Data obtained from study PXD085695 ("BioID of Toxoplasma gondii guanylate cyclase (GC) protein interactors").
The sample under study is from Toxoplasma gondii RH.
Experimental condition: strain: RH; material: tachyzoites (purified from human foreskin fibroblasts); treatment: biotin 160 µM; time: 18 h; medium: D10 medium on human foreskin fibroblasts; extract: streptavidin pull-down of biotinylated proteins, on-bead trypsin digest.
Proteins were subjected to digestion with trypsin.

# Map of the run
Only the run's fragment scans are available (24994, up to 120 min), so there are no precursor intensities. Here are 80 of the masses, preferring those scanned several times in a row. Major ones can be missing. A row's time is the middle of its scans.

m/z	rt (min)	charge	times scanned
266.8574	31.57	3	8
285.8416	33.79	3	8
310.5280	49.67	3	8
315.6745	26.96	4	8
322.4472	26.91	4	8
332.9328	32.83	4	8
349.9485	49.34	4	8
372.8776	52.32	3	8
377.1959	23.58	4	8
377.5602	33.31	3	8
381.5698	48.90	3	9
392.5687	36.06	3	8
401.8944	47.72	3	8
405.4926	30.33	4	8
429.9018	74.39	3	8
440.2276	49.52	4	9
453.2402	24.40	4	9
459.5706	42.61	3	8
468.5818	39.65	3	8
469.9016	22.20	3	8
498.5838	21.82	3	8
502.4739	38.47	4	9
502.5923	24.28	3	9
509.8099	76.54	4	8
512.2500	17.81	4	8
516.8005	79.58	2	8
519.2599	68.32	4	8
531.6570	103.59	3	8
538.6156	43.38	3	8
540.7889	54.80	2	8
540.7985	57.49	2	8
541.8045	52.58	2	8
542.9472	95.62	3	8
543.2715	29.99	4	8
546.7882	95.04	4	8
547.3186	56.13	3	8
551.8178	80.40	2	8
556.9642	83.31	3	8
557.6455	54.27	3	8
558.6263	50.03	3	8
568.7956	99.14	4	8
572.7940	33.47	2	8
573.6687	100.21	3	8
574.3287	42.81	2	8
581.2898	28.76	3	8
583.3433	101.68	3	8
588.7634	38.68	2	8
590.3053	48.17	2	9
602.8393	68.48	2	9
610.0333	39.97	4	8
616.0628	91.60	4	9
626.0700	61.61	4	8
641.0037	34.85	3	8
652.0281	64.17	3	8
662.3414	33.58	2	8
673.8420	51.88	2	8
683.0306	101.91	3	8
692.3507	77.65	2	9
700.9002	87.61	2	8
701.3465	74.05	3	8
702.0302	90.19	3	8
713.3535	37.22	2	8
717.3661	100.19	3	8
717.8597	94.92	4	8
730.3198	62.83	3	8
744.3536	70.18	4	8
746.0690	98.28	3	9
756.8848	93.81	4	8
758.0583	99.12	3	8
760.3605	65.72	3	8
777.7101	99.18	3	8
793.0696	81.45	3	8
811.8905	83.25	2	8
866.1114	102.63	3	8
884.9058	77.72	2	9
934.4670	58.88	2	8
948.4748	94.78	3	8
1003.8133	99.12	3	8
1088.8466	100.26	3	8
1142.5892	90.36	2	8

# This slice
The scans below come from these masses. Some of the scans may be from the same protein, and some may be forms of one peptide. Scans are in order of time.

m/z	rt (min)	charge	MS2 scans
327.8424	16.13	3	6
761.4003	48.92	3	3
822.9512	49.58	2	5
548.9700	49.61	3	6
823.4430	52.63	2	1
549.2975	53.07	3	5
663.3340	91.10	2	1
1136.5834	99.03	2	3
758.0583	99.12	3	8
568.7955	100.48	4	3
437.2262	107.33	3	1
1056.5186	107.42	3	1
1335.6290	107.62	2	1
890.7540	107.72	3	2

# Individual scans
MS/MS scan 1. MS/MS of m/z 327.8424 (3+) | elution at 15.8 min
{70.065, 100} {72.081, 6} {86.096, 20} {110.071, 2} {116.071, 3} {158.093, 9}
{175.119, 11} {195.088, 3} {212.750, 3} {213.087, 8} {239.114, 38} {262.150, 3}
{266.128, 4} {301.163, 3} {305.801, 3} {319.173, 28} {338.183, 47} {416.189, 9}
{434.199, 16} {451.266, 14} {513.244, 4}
Labelled peaks:
- y1 +R, 175.119
- y2 +S, 262.150
- y3 +G, 319.173
- y4 +D, 434.199
- y5(2+) +P, 266.128
- b2 +TH, 239.114
- b3 +V, 338.183
- b4 +L, 451.266
- y1-NH3, 158.093
- y3-H2O, 301.163
- y4-H2O, 416.189
- y5-H2O, 513.244
- int PD, 213.087
- imm. P, 70.065
- imm. V, 72.081
- imm. L/I, 86.096
- imm. H, 110.071
What it could be:
1. THVLPDGSR: 0.99

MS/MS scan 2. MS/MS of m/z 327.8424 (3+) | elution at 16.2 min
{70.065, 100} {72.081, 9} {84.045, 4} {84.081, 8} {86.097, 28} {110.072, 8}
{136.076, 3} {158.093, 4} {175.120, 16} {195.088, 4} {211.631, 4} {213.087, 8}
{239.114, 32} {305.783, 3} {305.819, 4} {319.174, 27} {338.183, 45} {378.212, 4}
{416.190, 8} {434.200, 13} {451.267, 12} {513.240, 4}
The same precursor as scan 1 and at about the same time. Shared peaks include that scan's b2, b3, b4, y1, y3 and y4.
Labelled peaks:
- y1 +R, 175.120
- y3 +GS, 319.174
- y4 +D, 434.200
- b2 +TH, 239.114
- b3 +V, 338.183
- b4 +L, 451.267
- y1-NH3, 158.093
- y4-H2O, 416.190
- y5-H2O, 513.240
- int PD, 213.087
- imm. P, 70.065
- imm. V, 72.081
- imm. L/I, 86.097
- imm. H, 110.072
What it could be:
1. THVLPDGSR: 0.99

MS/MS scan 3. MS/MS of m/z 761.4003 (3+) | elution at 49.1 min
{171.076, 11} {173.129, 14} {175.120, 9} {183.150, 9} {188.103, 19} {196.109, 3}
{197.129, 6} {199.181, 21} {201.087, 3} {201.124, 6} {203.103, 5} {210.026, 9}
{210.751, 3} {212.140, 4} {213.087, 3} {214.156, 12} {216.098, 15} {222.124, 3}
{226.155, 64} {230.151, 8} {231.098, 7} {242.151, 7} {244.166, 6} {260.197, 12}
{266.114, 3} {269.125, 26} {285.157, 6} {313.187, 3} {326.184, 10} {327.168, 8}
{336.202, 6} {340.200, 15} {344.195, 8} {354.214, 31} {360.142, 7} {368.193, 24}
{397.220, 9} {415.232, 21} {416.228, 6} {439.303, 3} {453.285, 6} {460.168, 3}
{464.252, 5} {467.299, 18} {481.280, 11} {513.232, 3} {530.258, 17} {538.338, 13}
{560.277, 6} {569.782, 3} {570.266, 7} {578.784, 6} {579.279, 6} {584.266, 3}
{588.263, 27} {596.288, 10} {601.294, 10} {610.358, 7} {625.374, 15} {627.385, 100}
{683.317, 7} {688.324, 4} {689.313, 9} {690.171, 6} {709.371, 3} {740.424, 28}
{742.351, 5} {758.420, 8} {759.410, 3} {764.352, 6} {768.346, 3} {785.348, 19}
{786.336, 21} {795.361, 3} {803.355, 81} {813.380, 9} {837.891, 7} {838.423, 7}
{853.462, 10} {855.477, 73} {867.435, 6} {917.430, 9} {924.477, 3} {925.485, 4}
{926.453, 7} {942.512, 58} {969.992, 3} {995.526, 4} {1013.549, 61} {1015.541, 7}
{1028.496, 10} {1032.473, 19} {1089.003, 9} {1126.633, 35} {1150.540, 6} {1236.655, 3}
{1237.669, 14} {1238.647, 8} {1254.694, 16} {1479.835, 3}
Labelled peaks:
- y2 +LK, 260.197
- y6, 627.385
- y7 +M, 758.420
- y8 +P, 855.477
- y9 +S, 942.512
- y10 +A, 1013.549
- y11 +I, 1126.633
- y12 +Q, 1254.694
- y14 +PK, 1479.835
- y14(2+), 740.424
- y19(2+), 969.992
- b2 +NT, 216.098
- b3 +K, 344.195
- b4 +A, 415.232
- b5 +D, 530.258
- b6 +A, 601.294
- b7 +S, 688.324
- b8 +D, 803.355
- b10 +PK, 1028.496
- b11(2+) +Q, 578.784
- y6-NH3, 610.358
- y9-NH3, 925.485
- y10-H2O, 995.526
- y12-NH3, 1237.669
- b3-H2O, 326.184
- b3-NH3, 327.168
- b4-H2O, 397.220
- b5-NH3, 513.232
- b6-NH3, 584.266
- b8-H2O, 785.348
- b8-NH3, 786.336
- b11-H2O(2+), 569.782
- b11-NH3(2+), 570.266
- a2, 188.103
- int TK-H2O, 212.140
- int DP, 213.087
- int QI-CO, 214.156
- int PK, 226.155
- int TK, 230.151
- int QI, 242.151
- int PGN, 269.125
- int QIA, 313.187
- int PKQ, 354.214
- int PGNV, 368.193
- int PKQI, 467.299
- int PGNVL, 481.280
- int PKQIA, 538.338
- int PMPGNV, 596.288
What it could be:
1. NTKADASDPKQIASPMPGNVLK: 0.99

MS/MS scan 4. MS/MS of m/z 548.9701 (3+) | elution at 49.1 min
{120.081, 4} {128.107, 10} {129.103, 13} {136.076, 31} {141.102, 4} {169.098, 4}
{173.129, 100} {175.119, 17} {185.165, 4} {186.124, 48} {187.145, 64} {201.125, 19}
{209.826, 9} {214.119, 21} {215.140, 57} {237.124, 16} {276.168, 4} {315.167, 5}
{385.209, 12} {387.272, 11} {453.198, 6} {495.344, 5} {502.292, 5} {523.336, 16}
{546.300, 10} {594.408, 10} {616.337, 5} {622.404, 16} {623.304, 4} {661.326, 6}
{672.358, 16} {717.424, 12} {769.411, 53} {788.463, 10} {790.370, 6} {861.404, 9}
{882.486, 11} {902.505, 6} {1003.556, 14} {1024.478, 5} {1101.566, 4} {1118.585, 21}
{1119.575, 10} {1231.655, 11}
Labelled peaks:
- y1 +R, 175.119
- y3 +IV, 387.272
- y6 +SKD, 717.424
- y7 +A, 788.463
- y8 +N, 902.505
- y9 +T, 1003.556
- y10 +D, 1118.585
- y11 +I, 1231.655
- y11(2+), 616.337
- b2 +TV, 201.125
- b3 +N, 315.167
- y10-NH3, 1101.566
- a2, 173.129
What it could be:
1. TVNVIDTNASKDIVR: 0.99

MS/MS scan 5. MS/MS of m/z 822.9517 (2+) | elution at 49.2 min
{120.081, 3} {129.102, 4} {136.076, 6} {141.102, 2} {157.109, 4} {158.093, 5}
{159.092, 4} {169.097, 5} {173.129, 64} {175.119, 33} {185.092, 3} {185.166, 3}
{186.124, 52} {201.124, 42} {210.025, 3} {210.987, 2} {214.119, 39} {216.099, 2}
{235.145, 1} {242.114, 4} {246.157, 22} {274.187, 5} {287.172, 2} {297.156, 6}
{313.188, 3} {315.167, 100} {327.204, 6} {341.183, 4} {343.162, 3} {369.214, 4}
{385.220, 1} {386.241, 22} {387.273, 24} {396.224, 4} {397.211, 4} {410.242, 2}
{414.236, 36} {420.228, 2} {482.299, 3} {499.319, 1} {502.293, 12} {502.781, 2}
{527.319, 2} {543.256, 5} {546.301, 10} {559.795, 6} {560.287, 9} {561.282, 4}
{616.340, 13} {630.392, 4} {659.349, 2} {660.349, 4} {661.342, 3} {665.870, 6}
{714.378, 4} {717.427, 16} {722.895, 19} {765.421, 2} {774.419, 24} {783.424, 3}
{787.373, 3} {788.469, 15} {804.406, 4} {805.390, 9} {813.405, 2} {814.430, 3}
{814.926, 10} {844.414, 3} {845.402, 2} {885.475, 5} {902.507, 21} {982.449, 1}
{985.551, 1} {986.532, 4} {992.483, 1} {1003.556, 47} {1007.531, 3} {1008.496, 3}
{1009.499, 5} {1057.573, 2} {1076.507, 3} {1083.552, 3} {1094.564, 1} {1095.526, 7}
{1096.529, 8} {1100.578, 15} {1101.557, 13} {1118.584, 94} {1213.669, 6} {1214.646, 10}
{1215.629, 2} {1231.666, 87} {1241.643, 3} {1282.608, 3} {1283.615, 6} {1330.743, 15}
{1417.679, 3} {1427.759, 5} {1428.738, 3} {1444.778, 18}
Same neutral mass as scan 4, at another charge and at about the same time. Shared peaks include scan 4's y3, y6, y7, y8, y9, y10, y11 and y11(2+).
Labelled peaks:
- y1 +R, 175.119
- y2 +V, 274.187
- y3 +I, 387.273
- y5 +KD, 630.392
- y6 +S, 717.427
- y7 +A, 788.469
- y8 +N, 902.507
- y9 +T, 1003.556
- y10 +D, 1118.584
- y10(2+), 559.795
- y11 +I, 1231.666
- y11(2+), 616.340
- y12 +V, 1330.743
- y12(2+), 665.870
- y13 +N, 1444.778
- y13(2+), 722.895
- b2 +TV, 201.124
- b3 +N, 315.167
- b4 +V, 414.236
- b5 +I, 527.319
- y1-H2O, 157.109
- y1-NH3, 158.093
- y8-NH3, 885.475
- y9-H2O, 985.551
- y9-NH3, 986.532
- y10-H2O, 1100.578
- y10-NH3, 1101.557
- y11-NH3, 1214.646
- y13-NH3, 1427.759
- y13-NH3(2+), 714.378
- b3-H2O, 297.156
- b4-H2O, 396.224
- b4-NH3, 397.211
- a2, 173.129
- a3, 287.172
- a4, 386.241
- p-NH3(2+), 814.430
- int VN-CO, 186.124
- int VN, 214.119
- int TN, 216.099
- int VNV, 313.188
- int NVI, 327.204
What it could be:
1. TVNVIDTNASKDIVR: 0.99

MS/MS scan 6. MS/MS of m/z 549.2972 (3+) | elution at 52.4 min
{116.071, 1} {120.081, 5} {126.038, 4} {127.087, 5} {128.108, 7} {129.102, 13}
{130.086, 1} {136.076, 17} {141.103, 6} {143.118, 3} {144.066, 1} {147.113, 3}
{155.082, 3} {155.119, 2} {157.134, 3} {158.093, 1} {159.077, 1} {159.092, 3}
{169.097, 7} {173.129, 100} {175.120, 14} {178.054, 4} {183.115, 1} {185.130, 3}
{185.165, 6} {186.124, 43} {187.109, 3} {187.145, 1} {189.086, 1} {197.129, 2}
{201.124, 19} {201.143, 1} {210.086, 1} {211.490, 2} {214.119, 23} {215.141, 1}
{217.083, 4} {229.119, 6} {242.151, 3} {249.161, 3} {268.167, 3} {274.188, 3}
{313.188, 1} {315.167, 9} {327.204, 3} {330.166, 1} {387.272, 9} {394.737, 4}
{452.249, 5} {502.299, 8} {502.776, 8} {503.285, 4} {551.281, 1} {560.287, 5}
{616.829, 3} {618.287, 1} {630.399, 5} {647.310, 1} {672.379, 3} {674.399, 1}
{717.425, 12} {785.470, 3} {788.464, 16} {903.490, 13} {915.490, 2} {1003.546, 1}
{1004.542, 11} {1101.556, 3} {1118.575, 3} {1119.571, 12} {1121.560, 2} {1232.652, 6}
Relative to scan 5, this peptide measures about 0.98 Da heavier. Shared peaks include that scan's b2, b3, y1, y2, y3, y5, y6 and y7. Shifted by that mass, divided by the ion's charge: that scan's y8 to 903.490, y9 to 1004.542, y10 to 1119.571, y10(2+) to 560.287, y11 to 1232.652.
Labelled peaks:
- y1 +R, 175.120
- y2 +V, 274.188
- y3 +I, 387.272
- y4 +D, 502.299
- y5 +K, 630.399
- y6 +S, 717.425
- y7 +A, 788.464
- y7(2+), 394.737
- y8 +N[Deamidated], 903.490
- y8(2+), 452.249
- y9 +T, 1004.542
- y9(2+), 502.776
- y10 +D, 1119.571
- y10(2+), 560.287
- y11 +I, 1232.652
- y11(2+), 616.829
- b2 +TV, 201.124
- b3 +N, 315.167
- y1-NH3, 158.093
- y10-H2O, 1101.556
- y10-H2O(2+), 551.281
- b2-H2O, 183.115
- a2, 173.129
- int AS, 159.077
- int VN-CO, 186.124
- int DT-CO, 189.086
- int VN, 214.119
- int DT, 217.083
- int ID, 229.119
- int VNV, 313.188
- int NVI, 327.204
- int IDT, 330.166
What it could be:
1. TVNVIDTN[Deamidated]ASKDIVR: 0.99

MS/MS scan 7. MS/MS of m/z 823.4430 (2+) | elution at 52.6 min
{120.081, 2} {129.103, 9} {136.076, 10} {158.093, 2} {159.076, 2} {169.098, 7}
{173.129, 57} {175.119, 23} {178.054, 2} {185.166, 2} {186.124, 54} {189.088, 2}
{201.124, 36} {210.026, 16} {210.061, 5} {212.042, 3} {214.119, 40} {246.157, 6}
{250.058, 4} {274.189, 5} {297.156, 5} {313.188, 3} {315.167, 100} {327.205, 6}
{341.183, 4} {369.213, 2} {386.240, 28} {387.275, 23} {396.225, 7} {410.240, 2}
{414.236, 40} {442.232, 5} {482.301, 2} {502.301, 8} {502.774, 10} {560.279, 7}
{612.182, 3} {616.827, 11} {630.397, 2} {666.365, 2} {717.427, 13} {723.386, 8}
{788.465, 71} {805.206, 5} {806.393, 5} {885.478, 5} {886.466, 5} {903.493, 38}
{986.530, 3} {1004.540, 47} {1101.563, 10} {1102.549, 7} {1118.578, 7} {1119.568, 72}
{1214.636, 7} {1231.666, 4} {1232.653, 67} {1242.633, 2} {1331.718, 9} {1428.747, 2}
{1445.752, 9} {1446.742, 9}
Same neutral mass as scan 6, in a different charge state and at about the same time. Shared peaks include scan 6's y6, y7, y8, y9, y9(2+), y10, y11 and y11(2+).
Labelled peaks:
- y1 +R, 175.119
- y2 +V, 274.189
- y3 +I, 387.275
- y4 +D, 502.301
- y5 +K, 630.397
- y6 +S, 717.427
- y7 +A, 788.465
- y8 +N[Deamidated], 903.493
- y9 +T, 1004.540
- y9(2+), 502.774
- y10 +D, 1119.568
- y11 +I, 1232.653
- y11(2+), 616.827
- y12 +V, 1331.718
- y12(2+), 666.365
- y13 +N, 1445.752
- y13(2+), 723.386
- b2 +TV, 201.124
- b3 +N, 315.167
- b4 +V, 414.236
- y1-NH3, 158.093
- y8-H2O, 885.478
- y8-NH3, 886.466
- y9-H2O, 986.530
- y10-H2O, 1101.563
- y10-NH3, 1102.549
- y11-H2O, 1214.636
- y13-NH3, 1428.747
- b3-H2O, 297.156
- b4-H2O, 396.225
- a2, 173.129
- a4, 386.240
- int AS, 159.076
- int VN-CO, 186.124
- int VN, 214.119
- int VNV, 313.188
- int NVI, 327.205
- int NVID, 442.232
What it could be:
1. TVNVIDTN[Deamidated]ASKDIVR: 0.99

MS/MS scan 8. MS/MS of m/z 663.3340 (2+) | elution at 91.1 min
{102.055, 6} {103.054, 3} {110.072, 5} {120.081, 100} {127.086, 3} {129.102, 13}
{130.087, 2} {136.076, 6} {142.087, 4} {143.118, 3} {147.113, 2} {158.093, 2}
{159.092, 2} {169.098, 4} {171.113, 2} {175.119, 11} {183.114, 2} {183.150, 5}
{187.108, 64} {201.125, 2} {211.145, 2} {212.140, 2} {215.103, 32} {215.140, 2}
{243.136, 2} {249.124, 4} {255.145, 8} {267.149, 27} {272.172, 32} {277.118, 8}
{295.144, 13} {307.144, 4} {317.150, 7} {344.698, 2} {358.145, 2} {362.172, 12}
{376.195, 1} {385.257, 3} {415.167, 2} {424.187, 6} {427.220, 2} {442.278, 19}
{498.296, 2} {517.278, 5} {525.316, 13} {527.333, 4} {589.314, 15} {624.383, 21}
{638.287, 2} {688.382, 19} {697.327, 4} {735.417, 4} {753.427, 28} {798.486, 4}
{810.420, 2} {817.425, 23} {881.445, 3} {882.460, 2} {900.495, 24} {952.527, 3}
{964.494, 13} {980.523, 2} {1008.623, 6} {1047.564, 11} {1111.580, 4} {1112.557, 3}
Labelled peaks:
- y1 +R, 175.119
- y2 +P, 272.172
- y3 +L, 385.257
- y4 +G, 442.278
- y5 +M[Oxidation], 589.314
- y6 +V, 688.382
- y6(2+), 344.698
- y7 +E, 817.425
- y8 +F, 964.494
- b2 +DV, 215.103
- b3 +F, 362.172
- b5 +FE, 638.287
- y1-NH3, 158.093
- y2-NH3, 255.145
- y5-CH4SO, 525.316
- y6-CH4SO, 624.383
- y7-CH4SO, 753.427
- y8-CH4SO, 900.495
- y9-CH4SO, 1047.564
- a2, 187.108
- int GL-CO, 143.118
- int GL, 171.113
- int LP-CO, 183.150
- int LP, 211.145
- int FE-CO, 249.124
- int FF-CO, 267.149
- int FE, 277.118
- int FF, 295.144
- int FFE, 424.187
- imm. E, 102.055
- imm. F, 120.081
What it could be:
1. DVFFEVM[Oxidation]GLPR: 0.99

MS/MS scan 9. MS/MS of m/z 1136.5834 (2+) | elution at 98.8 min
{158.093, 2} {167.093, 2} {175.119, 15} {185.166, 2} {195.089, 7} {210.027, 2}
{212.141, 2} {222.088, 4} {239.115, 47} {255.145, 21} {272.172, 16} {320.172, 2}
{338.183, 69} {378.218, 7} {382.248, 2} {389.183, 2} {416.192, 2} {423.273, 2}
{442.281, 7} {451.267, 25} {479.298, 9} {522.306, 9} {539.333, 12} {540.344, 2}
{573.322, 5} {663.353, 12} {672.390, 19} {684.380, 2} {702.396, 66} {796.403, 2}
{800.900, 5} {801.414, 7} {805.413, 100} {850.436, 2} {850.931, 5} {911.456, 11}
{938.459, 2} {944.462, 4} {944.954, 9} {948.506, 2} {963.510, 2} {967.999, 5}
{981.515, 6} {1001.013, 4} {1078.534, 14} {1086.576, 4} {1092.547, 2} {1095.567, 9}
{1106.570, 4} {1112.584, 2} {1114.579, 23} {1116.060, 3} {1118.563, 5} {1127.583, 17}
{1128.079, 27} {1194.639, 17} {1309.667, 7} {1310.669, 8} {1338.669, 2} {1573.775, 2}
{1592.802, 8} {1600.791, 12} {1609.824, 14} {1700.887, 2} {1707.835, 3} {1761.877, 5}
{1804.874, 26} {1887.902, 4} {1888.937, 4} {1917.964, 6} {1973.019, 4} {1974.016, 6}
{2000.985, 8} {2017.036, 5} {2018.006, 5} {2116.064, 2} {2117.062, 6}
Against scan 1, this peptide measures about 1290.65 Da heavier. Recurring here: scan 1's b2, b3, b4 and y1. Moved by the same mass, divided by the ion's charge: scan 1's y3 to 1609.824 (y14 here), y5(2+) to 911.456 (y16(2+) here).
Labelled peaks:
- y1 +R, 175.119
- y2 +P, 272.172
- y4 +GL, 442.281
- y5 +M, 573.322
- y6 +V, 672.390
- y8 +FE, 948.506
- y9 +F, 1095.567
- y10 +V, 1194.639
- y11 +D, 1309.667
- y14 +GSR, 1609.824
- y14(2+), 805.413
- y16(2+) +PD, 911.456
- y17(2+) +L, 967.999
- b2 +TH, 239.115
- b3 +V, 338.183
- b4 +L, 451.267
- b6 +PD, 663.353
- b9 +GSR, 963.510
- b10 +D, 1078.534
- b14, 1600.791
- b14(2+), 800.900
- b15(2+) +V, 850.436
- b17 +MG, 1887.902
- b17(2+), 944.462
- b18 +L, 2000.985
- b18(2+), 1001.013
- y1-NH3, 158.093
- y2-NH3, 255.145
- y14-NH3, 1592.802
- y14-H2O(2+), 796.403
- y15-NH3, 1707.835
- y16-NH3, 1804.874
- y17-NH3, 1917.964
- y18-NH3, 2017.036
- b3-H2O, 320.172
- a4, 423.273
- p-H2O(2+), 1127.583
- p-NH3(2+), 1128.079
- int DGSR, 416.192
- y11 iso1, 1310.669
What it could be:
1. THVLPDGSRDVFFEVMGLPR: 0.99

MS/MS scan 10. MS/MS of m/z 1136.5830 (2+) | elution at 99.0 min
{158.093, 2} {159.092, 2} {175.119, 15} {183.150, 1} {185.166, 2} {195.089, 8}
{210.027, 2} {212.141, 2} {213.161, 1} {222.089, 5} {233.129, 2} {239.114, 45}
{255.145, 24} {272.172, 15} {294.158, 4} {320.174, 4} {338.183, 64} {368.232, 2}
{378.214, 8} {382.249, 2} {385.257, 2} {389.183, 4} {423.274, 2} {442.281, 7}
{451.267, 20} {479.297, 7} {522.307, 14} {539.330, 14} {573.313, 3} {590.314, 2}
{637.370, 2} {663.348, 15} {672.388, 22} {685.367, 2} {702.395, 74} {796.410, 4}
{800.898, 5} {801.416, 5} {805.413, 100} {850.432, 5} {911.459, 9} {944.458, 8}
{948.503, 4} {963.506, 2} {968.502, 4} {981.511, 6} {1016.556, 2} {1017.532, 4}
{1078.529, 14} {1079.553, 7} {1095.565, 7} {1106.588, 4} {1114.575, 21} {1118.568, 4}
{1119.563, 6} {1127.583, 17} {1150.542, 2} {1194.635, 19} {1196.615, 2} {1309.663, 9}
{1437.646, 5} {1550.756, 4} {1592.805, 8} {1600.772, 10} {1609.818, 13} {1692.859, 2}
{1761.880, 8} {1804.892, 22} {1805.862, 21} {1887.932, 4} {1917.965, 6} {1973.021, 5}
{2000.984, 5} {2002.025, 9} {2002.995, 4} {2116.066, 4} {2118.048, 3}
The same precursor as scan 9 and at about the same time. Shared peaks include that scan's y6, y8, y9, y10, y11, y14, y14(2+) and y16(2+).
Labelled peaks:
- y1 +R, 175.119
- y2 +P, 272.172
- y3 +L, 385.257
- y4 +G, 442.281
- y6 +VM, 672.388
- y8 +FE, 948.503
- y9 +F, 1095.565
- y10 +V, 1194.635
- y11 +D, 1309.663
- y14 +GSR, 1609.818
- y14(2+), 805.413
- y16(2+) +PD, 911.459
- y18(2+) +VL, 1017.532
- b2 +TH, 239.114
- b3 +V, 338.183
- b4 +L, 451.267
- b6 +PD, 663.348
- b9 +GSR, 963.506
- b10 +D, 1078.529
- b14, 1600.772
- b14(2+), 800.898
- b15(2+) +V, 850.432
- b17(2+) +MG, 944.458
- b18 +L, 2000.984
- y1-NH3, 158.093
- y2-NH3, 255.145
- y3-NH3, 368.232
- y14-NH3, 1592.805
- y14-H2O(2+), 796.410
- y17-NH3, 1917.965
- b3-H2O, 320.174
- a4, 423.274
- p-H2O(2+), 1127.583
- int VL-CO, 185.166
- int VL, 213.161
What it could be:
1. THVLPDGSRDVFFEVMGLPR: 0.99

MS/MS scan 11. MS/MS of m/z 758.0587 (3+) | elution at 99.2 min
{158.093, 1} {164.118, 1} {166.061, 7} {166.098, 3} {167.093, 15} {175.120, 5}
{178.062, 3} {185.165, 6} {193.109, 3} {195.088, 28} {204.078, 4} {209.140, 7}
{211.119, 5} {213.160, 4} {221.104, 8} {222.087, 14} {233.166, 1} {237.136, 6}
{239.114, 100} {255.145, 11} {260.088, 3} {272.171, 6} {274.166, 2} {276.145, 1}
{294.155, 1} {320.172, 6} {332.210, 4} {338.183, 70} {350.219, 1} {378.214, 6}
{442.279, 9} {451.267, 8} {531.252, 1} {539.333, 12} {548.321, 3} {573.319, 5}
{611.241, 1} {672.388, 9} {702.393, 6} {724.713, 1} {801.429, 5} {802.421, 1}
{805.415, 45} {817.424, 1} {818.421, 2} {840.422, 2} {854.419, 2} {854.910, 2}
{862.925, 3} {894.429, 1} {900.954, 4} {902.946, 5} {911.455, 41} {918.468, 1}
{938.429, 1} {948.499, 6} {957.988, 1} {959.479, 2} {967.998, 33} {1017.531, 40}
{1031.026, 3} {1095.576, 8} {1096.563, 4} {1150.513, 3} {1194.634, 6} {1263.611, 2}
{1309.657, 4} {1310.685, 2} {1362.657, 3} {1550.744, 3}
The same neutral mass as scan 9, in a different charge state and at about the same time. Shared peaks include scan 9's y6, y8, y9, y10, y11, y14(2+), y16(2+) and y17(2+).
Labelled peaks:
- y1 +R, 175.120
- y2 +P, 272.171
- y4 +GL, 442.279
- y5 +M, 573.319
- y6 +V, 672.388
- y7 +E, 801.429
- y8 +F, 948.499
- y9 +F, 1095.576
- y10 +V, 1194.634
- y11 +D, 1309.657
- y14(2+) +GSR, 805.415
- y15(2+) +D, 862.925
- y16(2+) +P, 911.455
- y17(2+) +L, 967.998
- y18(2+) +V, 1017.531
- b2 +TH, 239.114
- b3 +V, 338.183
- b4 +L, 451.267
- b5 +P, 548.321
- y1-NH3, 158.093
- y2-NH3, 255.145
- y15-NH3(2+), 854.419
- y16-NH3(2+), 902.946
- y17-NH3(2+), 959.479
- b2-H2O, 221.104
- b3-H2O, 320.172
- b10-NH3(2+), 531.252
- a2, 211.119
- int VL-CO, 185.165
- int HV-CO, 209.140
- int VL, 213.160
- int HV, 237.136
- int DGS, 260.088
- int HVL, 350.219
What it could be:
1. THVLPDGSRDVFFEVMGLPR: 0.99

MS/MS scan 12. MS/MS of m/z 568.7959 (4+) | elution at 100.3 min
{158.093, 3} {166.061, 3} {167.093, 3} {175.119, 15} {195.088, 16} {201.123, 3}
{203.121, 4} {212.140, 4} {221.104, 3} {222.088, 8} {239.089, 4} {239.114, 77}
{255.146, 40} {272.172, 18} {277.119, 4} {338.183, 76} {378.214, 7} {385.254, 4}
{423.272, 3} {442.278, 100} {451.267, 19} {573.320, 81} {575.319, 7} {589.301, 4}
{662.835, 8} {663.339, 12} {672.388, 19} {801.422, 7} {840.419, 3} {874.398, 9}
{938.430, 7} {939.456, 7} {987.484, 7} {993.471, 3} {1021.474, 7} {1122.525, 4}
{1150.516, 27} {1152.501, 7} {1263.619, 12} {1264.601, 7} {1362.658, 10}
Same neutral mass as scan 11, at another charge. The peaks in common include that scan's b3, b4, y1, y2, y4, y5, y6 and y7.
Labelled peaks:
- y1 +R, 175.119
- y2 +P, 272.172
- y3 +L, 385.254
- y4 +G, 442.278
- y5 +M, 573.320
- y6 +V, 672.388
- y7 +E, 801.422
- b2 +TH, 239.114
- b3 +V, 338.183
- b4 +L, 451.267
- b6 +PD, 663.339
- b11(2+), 589.301
- b12(2+) +F, 662.835
- y1-NH3, 158.093
- y2-NH3, 255.146
- b2-H2O, 221.104
- a4, 423.272
- int FE, 277.119
What it could be:
1. THVLPDGSRDVFFEVMGLPR: 0.99

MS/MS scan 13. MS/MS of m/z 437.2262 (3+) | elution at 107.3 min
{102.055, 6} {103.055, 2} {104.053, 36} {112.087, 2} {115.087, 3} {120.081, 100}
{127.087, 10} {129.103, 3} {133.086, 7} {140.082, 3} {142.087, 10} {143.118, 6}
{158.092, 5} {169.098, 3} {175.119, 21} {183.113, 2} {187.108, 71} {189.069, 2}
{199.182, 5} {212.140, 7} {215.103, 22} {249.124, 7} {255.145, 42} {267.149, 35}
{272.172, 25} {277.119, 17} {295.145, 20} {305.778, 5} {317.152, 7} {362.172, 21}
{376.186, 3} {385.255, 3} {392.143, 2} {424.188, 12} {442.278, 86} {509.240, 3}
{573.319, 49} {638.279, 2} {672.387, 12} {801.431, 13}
Compared with scan 8, this peptide measures about 16.00 Da lighter. The peaks in common include that scan's b2, b3, b5, y1, y2, y3 and y4. Moved by the same mass: scan 8's y5 to 573.319, y6 to 672.387, y7 to 801.431.
Labelled peaks:
- y1 +R, 175.119
- y2 +P, 272.172
- y3 +L, 385.255
- y4 +G, 442.278
- y5 +M, 573.319
- y6 +V, 672.387
- y7 +E, 801.431
- b2 +DV, 215.103
- b3 +F, 362.172
- b4 +F, 509.240
- b5 +E, 638.279
- y1-NH3, 158.092
- y2-NH3, 255.145
- a2, 187.108
- int MG, 189.069
- int FE-CO, 249.124
- int FF-CO, 267.149
- int FE, 277.119
- int FF, 295.145
- int FEV, 376.186
- int FFE, 424.188
- imm. E, 102.055
- imm. M, 104.053
- imm. R-NH3, 112.087
- imm. F, 120.081
What it could be:
1. DVFFEVMGLPR: 0.99

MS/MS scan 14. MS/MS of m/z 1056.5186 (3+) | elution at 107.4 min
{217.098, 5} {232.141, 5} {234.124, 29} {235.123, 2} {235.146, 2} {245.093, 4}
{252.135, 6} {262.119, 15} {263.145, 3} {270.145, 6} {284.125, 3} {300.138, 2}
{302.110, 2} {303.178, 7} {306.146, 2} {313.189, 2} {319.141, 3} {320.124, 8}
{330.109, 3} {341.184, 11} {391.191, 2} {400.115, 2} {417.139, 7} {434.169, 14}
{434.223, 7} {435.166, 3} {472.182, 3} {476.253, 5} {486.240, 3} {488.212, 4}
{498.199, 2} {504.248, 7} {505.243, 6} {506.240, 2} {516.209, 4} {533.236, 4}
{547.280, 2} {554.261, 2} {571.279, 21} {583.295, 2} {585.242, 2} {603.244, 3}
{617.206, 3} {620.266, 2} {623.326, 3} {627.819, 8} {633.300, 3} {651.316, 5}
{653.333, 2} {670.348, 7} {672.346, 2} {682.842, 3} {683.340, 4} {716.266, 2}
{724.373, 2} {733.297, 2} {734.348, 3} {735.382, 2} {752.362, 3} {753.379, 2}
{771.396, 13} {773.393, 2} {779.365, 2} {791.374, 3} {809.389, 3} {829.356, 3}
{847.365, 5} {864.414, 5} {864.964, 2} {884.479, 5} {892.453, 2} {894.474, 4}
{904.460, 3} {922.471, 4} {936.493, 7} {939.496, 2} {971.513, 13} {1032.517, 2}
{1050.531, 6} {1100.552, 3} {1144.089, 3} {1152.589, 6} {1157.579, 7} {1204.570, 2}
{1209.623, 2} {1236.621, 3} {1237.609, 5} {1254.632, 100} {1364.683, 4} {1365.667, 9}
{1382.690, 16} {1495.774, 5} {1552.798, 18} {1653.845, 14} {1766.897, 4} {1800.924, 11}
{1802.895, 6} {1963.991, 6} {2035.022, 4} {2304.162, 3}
Labelled peaks:
- y2 +GR, 232.141
- y3 +A, 303.178
- y4 +M, 434.223
- y5 +H, 571.279
- y6 +V, 670.348
- y7 +T, 771.396
- y8 +I, 884.479
- y9 +S, 971.513
- y10 +E, 1100.552
- y11 +G, 1157.579
- y12 +P, 1254.632
- y12(2+), 627.819
- y13 +Q, 1382.690
- y14 +L, 1495.774
- y15 +G, 1552.798
- y16 +T, 1653.845
- y17 +F, 1800.924
- y18 +Y, 1963.991
- y19 +A, 2035.022
- y22 +PTA, 2304.162
- y22(2+), 1152.589
- b2 +NF, 262.119
- b3 +G, 319.141
- b4 +D, 434.169
- b5 +V, 533.236
- b6 +S, 620.266
- b12, 1204.570
- y7-H2O, 753.379
- y12-H2O, 1236.621
- y12-NH3, 1237.609
- y13-H2O, 1364.683
- y13-NH3, 1365.667
- y13-H2O(2+), 682.842
- y13-NH3(2+), 683.340
- y17-NH3(2+), 892.453
- b2-NH3, 245.093
- b4-NH3, 417.139
- b5-NH3, 516.209
- b6-NH3, 603.244
- b7-H2O, 733.297
- b8-NH3, 847.365
- a2, 234.124
- a5, 505.243
- int PTA-H2O, 252.135
- int PTA, 270.145
- int PGE, 284.125
- int AAY, 306.146
- int FGD, 320.124
- int PTAA, 341.184
- int PTAAY, 504.248
- int PTAAYF, 651.316
What it could be:
1. NFGDVSMLPTAAYFTGLQPGESITVHMAGR: 0.99

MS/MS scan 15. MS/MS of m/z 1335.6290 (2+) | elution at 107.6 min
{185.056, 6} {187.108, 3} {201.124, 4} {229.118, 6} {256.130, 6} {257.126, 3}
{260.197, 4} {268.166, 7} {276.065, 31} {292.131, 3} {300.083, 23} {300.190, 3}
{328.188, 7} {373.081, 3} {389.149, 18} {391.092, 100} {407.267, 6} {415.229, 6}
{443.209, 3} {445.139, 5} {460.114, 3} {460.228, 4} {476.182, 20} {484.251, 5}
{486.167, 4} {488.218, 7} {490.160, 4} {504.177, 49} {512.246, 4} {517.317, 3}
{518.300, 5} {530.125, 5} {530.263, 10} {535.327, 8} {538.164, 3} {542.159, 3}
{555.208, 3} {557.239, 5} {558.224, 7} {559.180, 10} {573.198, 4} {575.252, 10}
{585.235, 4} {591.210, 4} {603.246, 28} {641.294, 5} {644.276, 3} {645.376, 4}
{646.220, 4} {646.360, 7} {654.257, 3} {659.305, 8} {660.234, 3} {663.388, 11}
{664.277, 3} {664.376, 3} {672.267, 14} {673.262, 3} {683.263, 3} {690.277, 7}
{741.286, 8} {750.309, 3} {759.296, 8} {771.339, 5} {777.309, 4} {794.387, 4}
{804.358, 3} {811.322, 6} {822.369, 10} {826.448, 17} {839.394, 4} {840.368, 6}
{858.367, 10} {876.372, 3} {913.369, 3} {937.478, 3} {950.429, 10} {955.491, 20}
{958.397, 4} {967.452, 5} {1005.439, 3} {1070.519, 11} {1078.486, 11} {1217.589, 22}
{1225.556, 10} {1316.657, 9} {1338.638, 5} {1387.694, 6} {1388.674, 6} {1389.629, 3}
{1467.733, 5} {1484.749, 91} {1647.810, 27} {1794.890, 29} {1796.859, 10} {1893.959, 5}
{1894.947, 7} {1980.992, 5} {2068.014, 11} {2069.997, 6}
Labelled peaks:
- y2 +LK, 260.197
- y3 +F, 407.267
- y4 +Q, 535.327
- y5 +Q, 663.388
- y6 +Y, 826.448
- y7 +E, 955.491
- y8 +D, 1070.519
- y9 +F, 1217.589
- y10 +V, 1316.657
- y11 +A, 1387.694
- y12 +P, 1484.749
- y13 +Y, 1647.810
- y14 +F, 1794.890
- y15 +V, 1893.959
- y16 +S, 1980.992
- y17 +S, 2068.014
- b2 +DC[Carbamidomethyl], 276.065
- b3 +D, 391.092
- b4 +L, 504.177
- b5 +V, 603.246
- b6 +S, 690.277
- b7 +S, 777.309
- b8 +V, 876.372
- y4-H2O, 517.317
- y4-NH3, 518.300
- y5-NH3, 646.360
- y7-H2O, 937.478
- y12-NH3, 1467.733
- b3-H2O, 373.081
- b4-H2O, 486.167
- b5-H2O, 585.235
- b6-H2O, 672.267
- b7-H2O, 759.296
- b8-H2O, 858.367
- b9-H2O, 1005.439
- a4, 476.182
- a5, 575.252
- int VS, 187.108
- int DL-CO, 201.124
- int DL, 229.118
- int QQ, 257.126
- int PAV, 268.166
- int YQ, 292.131
- int LVS, 300.190
- int DLV, 328.188
- int C[Carbamidomethyl]DL, 389.149
- int C[Carbamidomethyl]DLV, 488.218
- int PAVFD, 530.263
- int FDEY, 555.208
- int PAVFDE, 659.305
- y15 iso1, 1894.947
What it could be:
1. DC[Carbamidomethyl]DLVSSVFYPAVFDEYQQFLK: 0.99

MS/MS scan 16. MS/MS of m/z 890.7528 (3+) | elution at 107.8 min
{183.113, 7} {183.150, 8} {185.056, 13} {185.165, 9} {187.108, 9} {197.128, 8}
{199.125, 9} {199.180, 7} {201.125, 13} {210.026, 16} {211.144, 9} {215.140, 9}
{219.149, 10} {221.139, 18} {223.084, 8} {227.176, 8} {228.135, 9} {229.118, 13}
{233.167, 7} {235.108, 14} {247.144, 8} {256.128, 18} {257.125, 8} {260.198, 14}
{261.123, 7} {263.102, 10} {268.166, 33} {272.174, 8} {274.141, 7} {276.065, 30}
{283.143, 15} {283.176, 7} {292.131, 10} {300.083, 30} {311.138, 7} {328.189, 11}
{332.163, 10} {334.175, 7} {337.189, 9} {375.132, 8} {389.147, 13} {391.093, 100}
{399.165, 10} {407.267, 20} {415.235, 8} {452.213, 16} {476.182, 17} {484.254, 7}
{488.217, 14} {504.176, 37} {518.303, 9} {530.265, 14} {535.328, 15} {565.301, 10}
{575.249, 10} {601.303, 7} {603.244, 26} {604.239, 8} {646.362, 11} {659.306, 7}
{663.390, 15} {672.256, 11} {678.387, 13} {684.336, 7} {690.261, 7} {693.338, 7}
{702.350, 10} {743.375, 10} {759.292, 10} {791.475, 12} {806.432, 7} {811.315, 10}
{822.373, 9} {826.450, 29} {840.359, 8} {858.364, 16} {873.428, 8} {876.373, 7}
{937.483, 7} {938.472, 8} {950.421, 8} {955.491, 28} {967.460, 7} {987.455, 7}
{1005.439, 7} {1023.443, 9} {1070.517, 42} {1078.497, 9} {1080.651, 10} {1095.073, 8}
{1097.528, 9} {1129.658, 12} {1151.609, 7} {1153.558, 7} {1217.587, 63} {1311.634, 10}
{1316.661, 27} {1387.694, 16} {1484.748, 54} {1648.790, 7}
The same neutral mass as scan 15, at another charge and at about the same time. Shared peaks include scan 15's y5, y6, y7, y8, y9, y10, y11 and y12.
Labelled peaks:
- y2 +LK, 260.198
- y3 +F, 407.267
- y4 +Q, 535.328
- y4(2+), 268.166
- y5 +Q, 663.390
- y6 +Y, 826.450
- y7 +E, 955.491
- y8 +D, 1070.517
- y9 +F, 1217.587
- y10 +V, 1316.661
- y11 +A, 1387.694
- y12 +P, 1484.748
- b2 +DC[Carbamidomethyl], 276.065
- b3 +D, 391.093
- b4 +L, 504.176
- b5 +V, 603.244
- b8 +SSV, 876.373
- b9 +F, 1023.443
- y4-NH3, 518.303
- y5-NH3, 646.362
- y7-H2O, 937.483
- y7-NH3, 938.472
- b7-H2O, 759.292
- b8-H2O, 858.364
- b9-H2O, 1005.439
- a4, 476.182
- a5, 575.249
- int VS, 187.108
- int DL-CO, 201.125
- int VF-CO, 219.149
- int DL, 229.118
- int FD-CO, 235.108
- int VF, 247.144
- int VSS-H2O, 256.128
- int QQ, 257.125
- int YP, 261.123
- int FD, 263.102
- int VSS, 274.141
- int FY-CO, 283.143
- int YQ, 292.131
- int FY, 311.138
- int DLV, 328.189
- int YPA, 332.163
- int SVF, 334.175
- int C[Carbamidomethyl]DL, 389.147
- int PAVF, 415.235
- int C[Carbamidomethyl]DLV, 488.217
- int PAVFD, 530.265
- int PAVFDE, 659.306
What it could be:
1. DC[Carbamidomethyl]DLVSSVFYPAVFDEYQQFLK: 0.99

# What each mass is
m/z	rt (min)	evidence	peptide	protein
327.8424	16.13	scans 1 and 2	THVLPDGSR	pyruvate carboxylase (A0A7J6K8Z0)
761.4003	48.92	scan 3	NTKADASDPKQIASPMPGNVLK	pyruvate carboxylase (A0A7J6K8Z0)
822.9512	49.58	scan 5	TVNVIDTNASKDIVR	pyruvate carboxylase (A0A7J6K8Z0)
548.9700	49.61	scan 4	TVNVIDTNASKDIVR	pyruvate carboxylase (A0A7J6K8Z0)
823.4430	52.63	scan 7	TVNVIDTN[Deamidated]ASKDIVR	pyruvate carboxylase (A0A7J6K8Z0)
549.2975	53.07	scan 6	TVNVIDTN[Deamidated]ASKDIVR	pyruvate carboxylase (A0A7J6K8Z0)
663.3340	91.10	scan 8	DVFFEVM[Oxidation]GLPR	pyruvate carboxylase (A0A7J6K8Z0)
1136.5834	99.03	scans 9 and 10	THVLPDGSRDVFFEVMGLPR	pyruvate carboxylase (A0A7J6K8Z0)
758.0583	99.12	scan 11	THVLPDGSRDVFFEVMGLPR	pyruvate carboxylase (A0A7J6K8Z0)
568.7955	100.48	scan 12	THVLPDGSRDVFFEVMGLPR	pyruvate carboxylase (A0A7J6K8Z0)
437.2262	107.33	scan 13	DVFFEVMGLPR	pyruvate carboxylase (A0A7J6K8Z0)
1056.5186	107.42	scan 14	NFGDVSMLPTAAYFTGLQPGESITVHMAGR	pyruvate carboxylase (A0A7J6K8Z0)
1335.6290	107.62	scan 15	DC[Carbamidomethyl]DLVSSVFYPAVFDEYQQFLK	pyruvate carboxylase (A0A7J6K8Z0)
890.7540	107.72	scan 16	DC[Carbamidomethyl]DLVSSVFYPAVFDEYQQFLK	pyruvate carboxylase (A0A7J6K8Z0)

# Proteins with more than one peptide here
- Scans 1, 2, 3, 4, 5, 6, 7, 8, 9, 10, 11, 12, 13, 14, 15 and 16: 7 peptides of pyruvate carboxylase (TGRH88_026910, A0A7J6K8Z0). These scans cover residues 1218-1269 and 1279-1335 of its 1391 residues.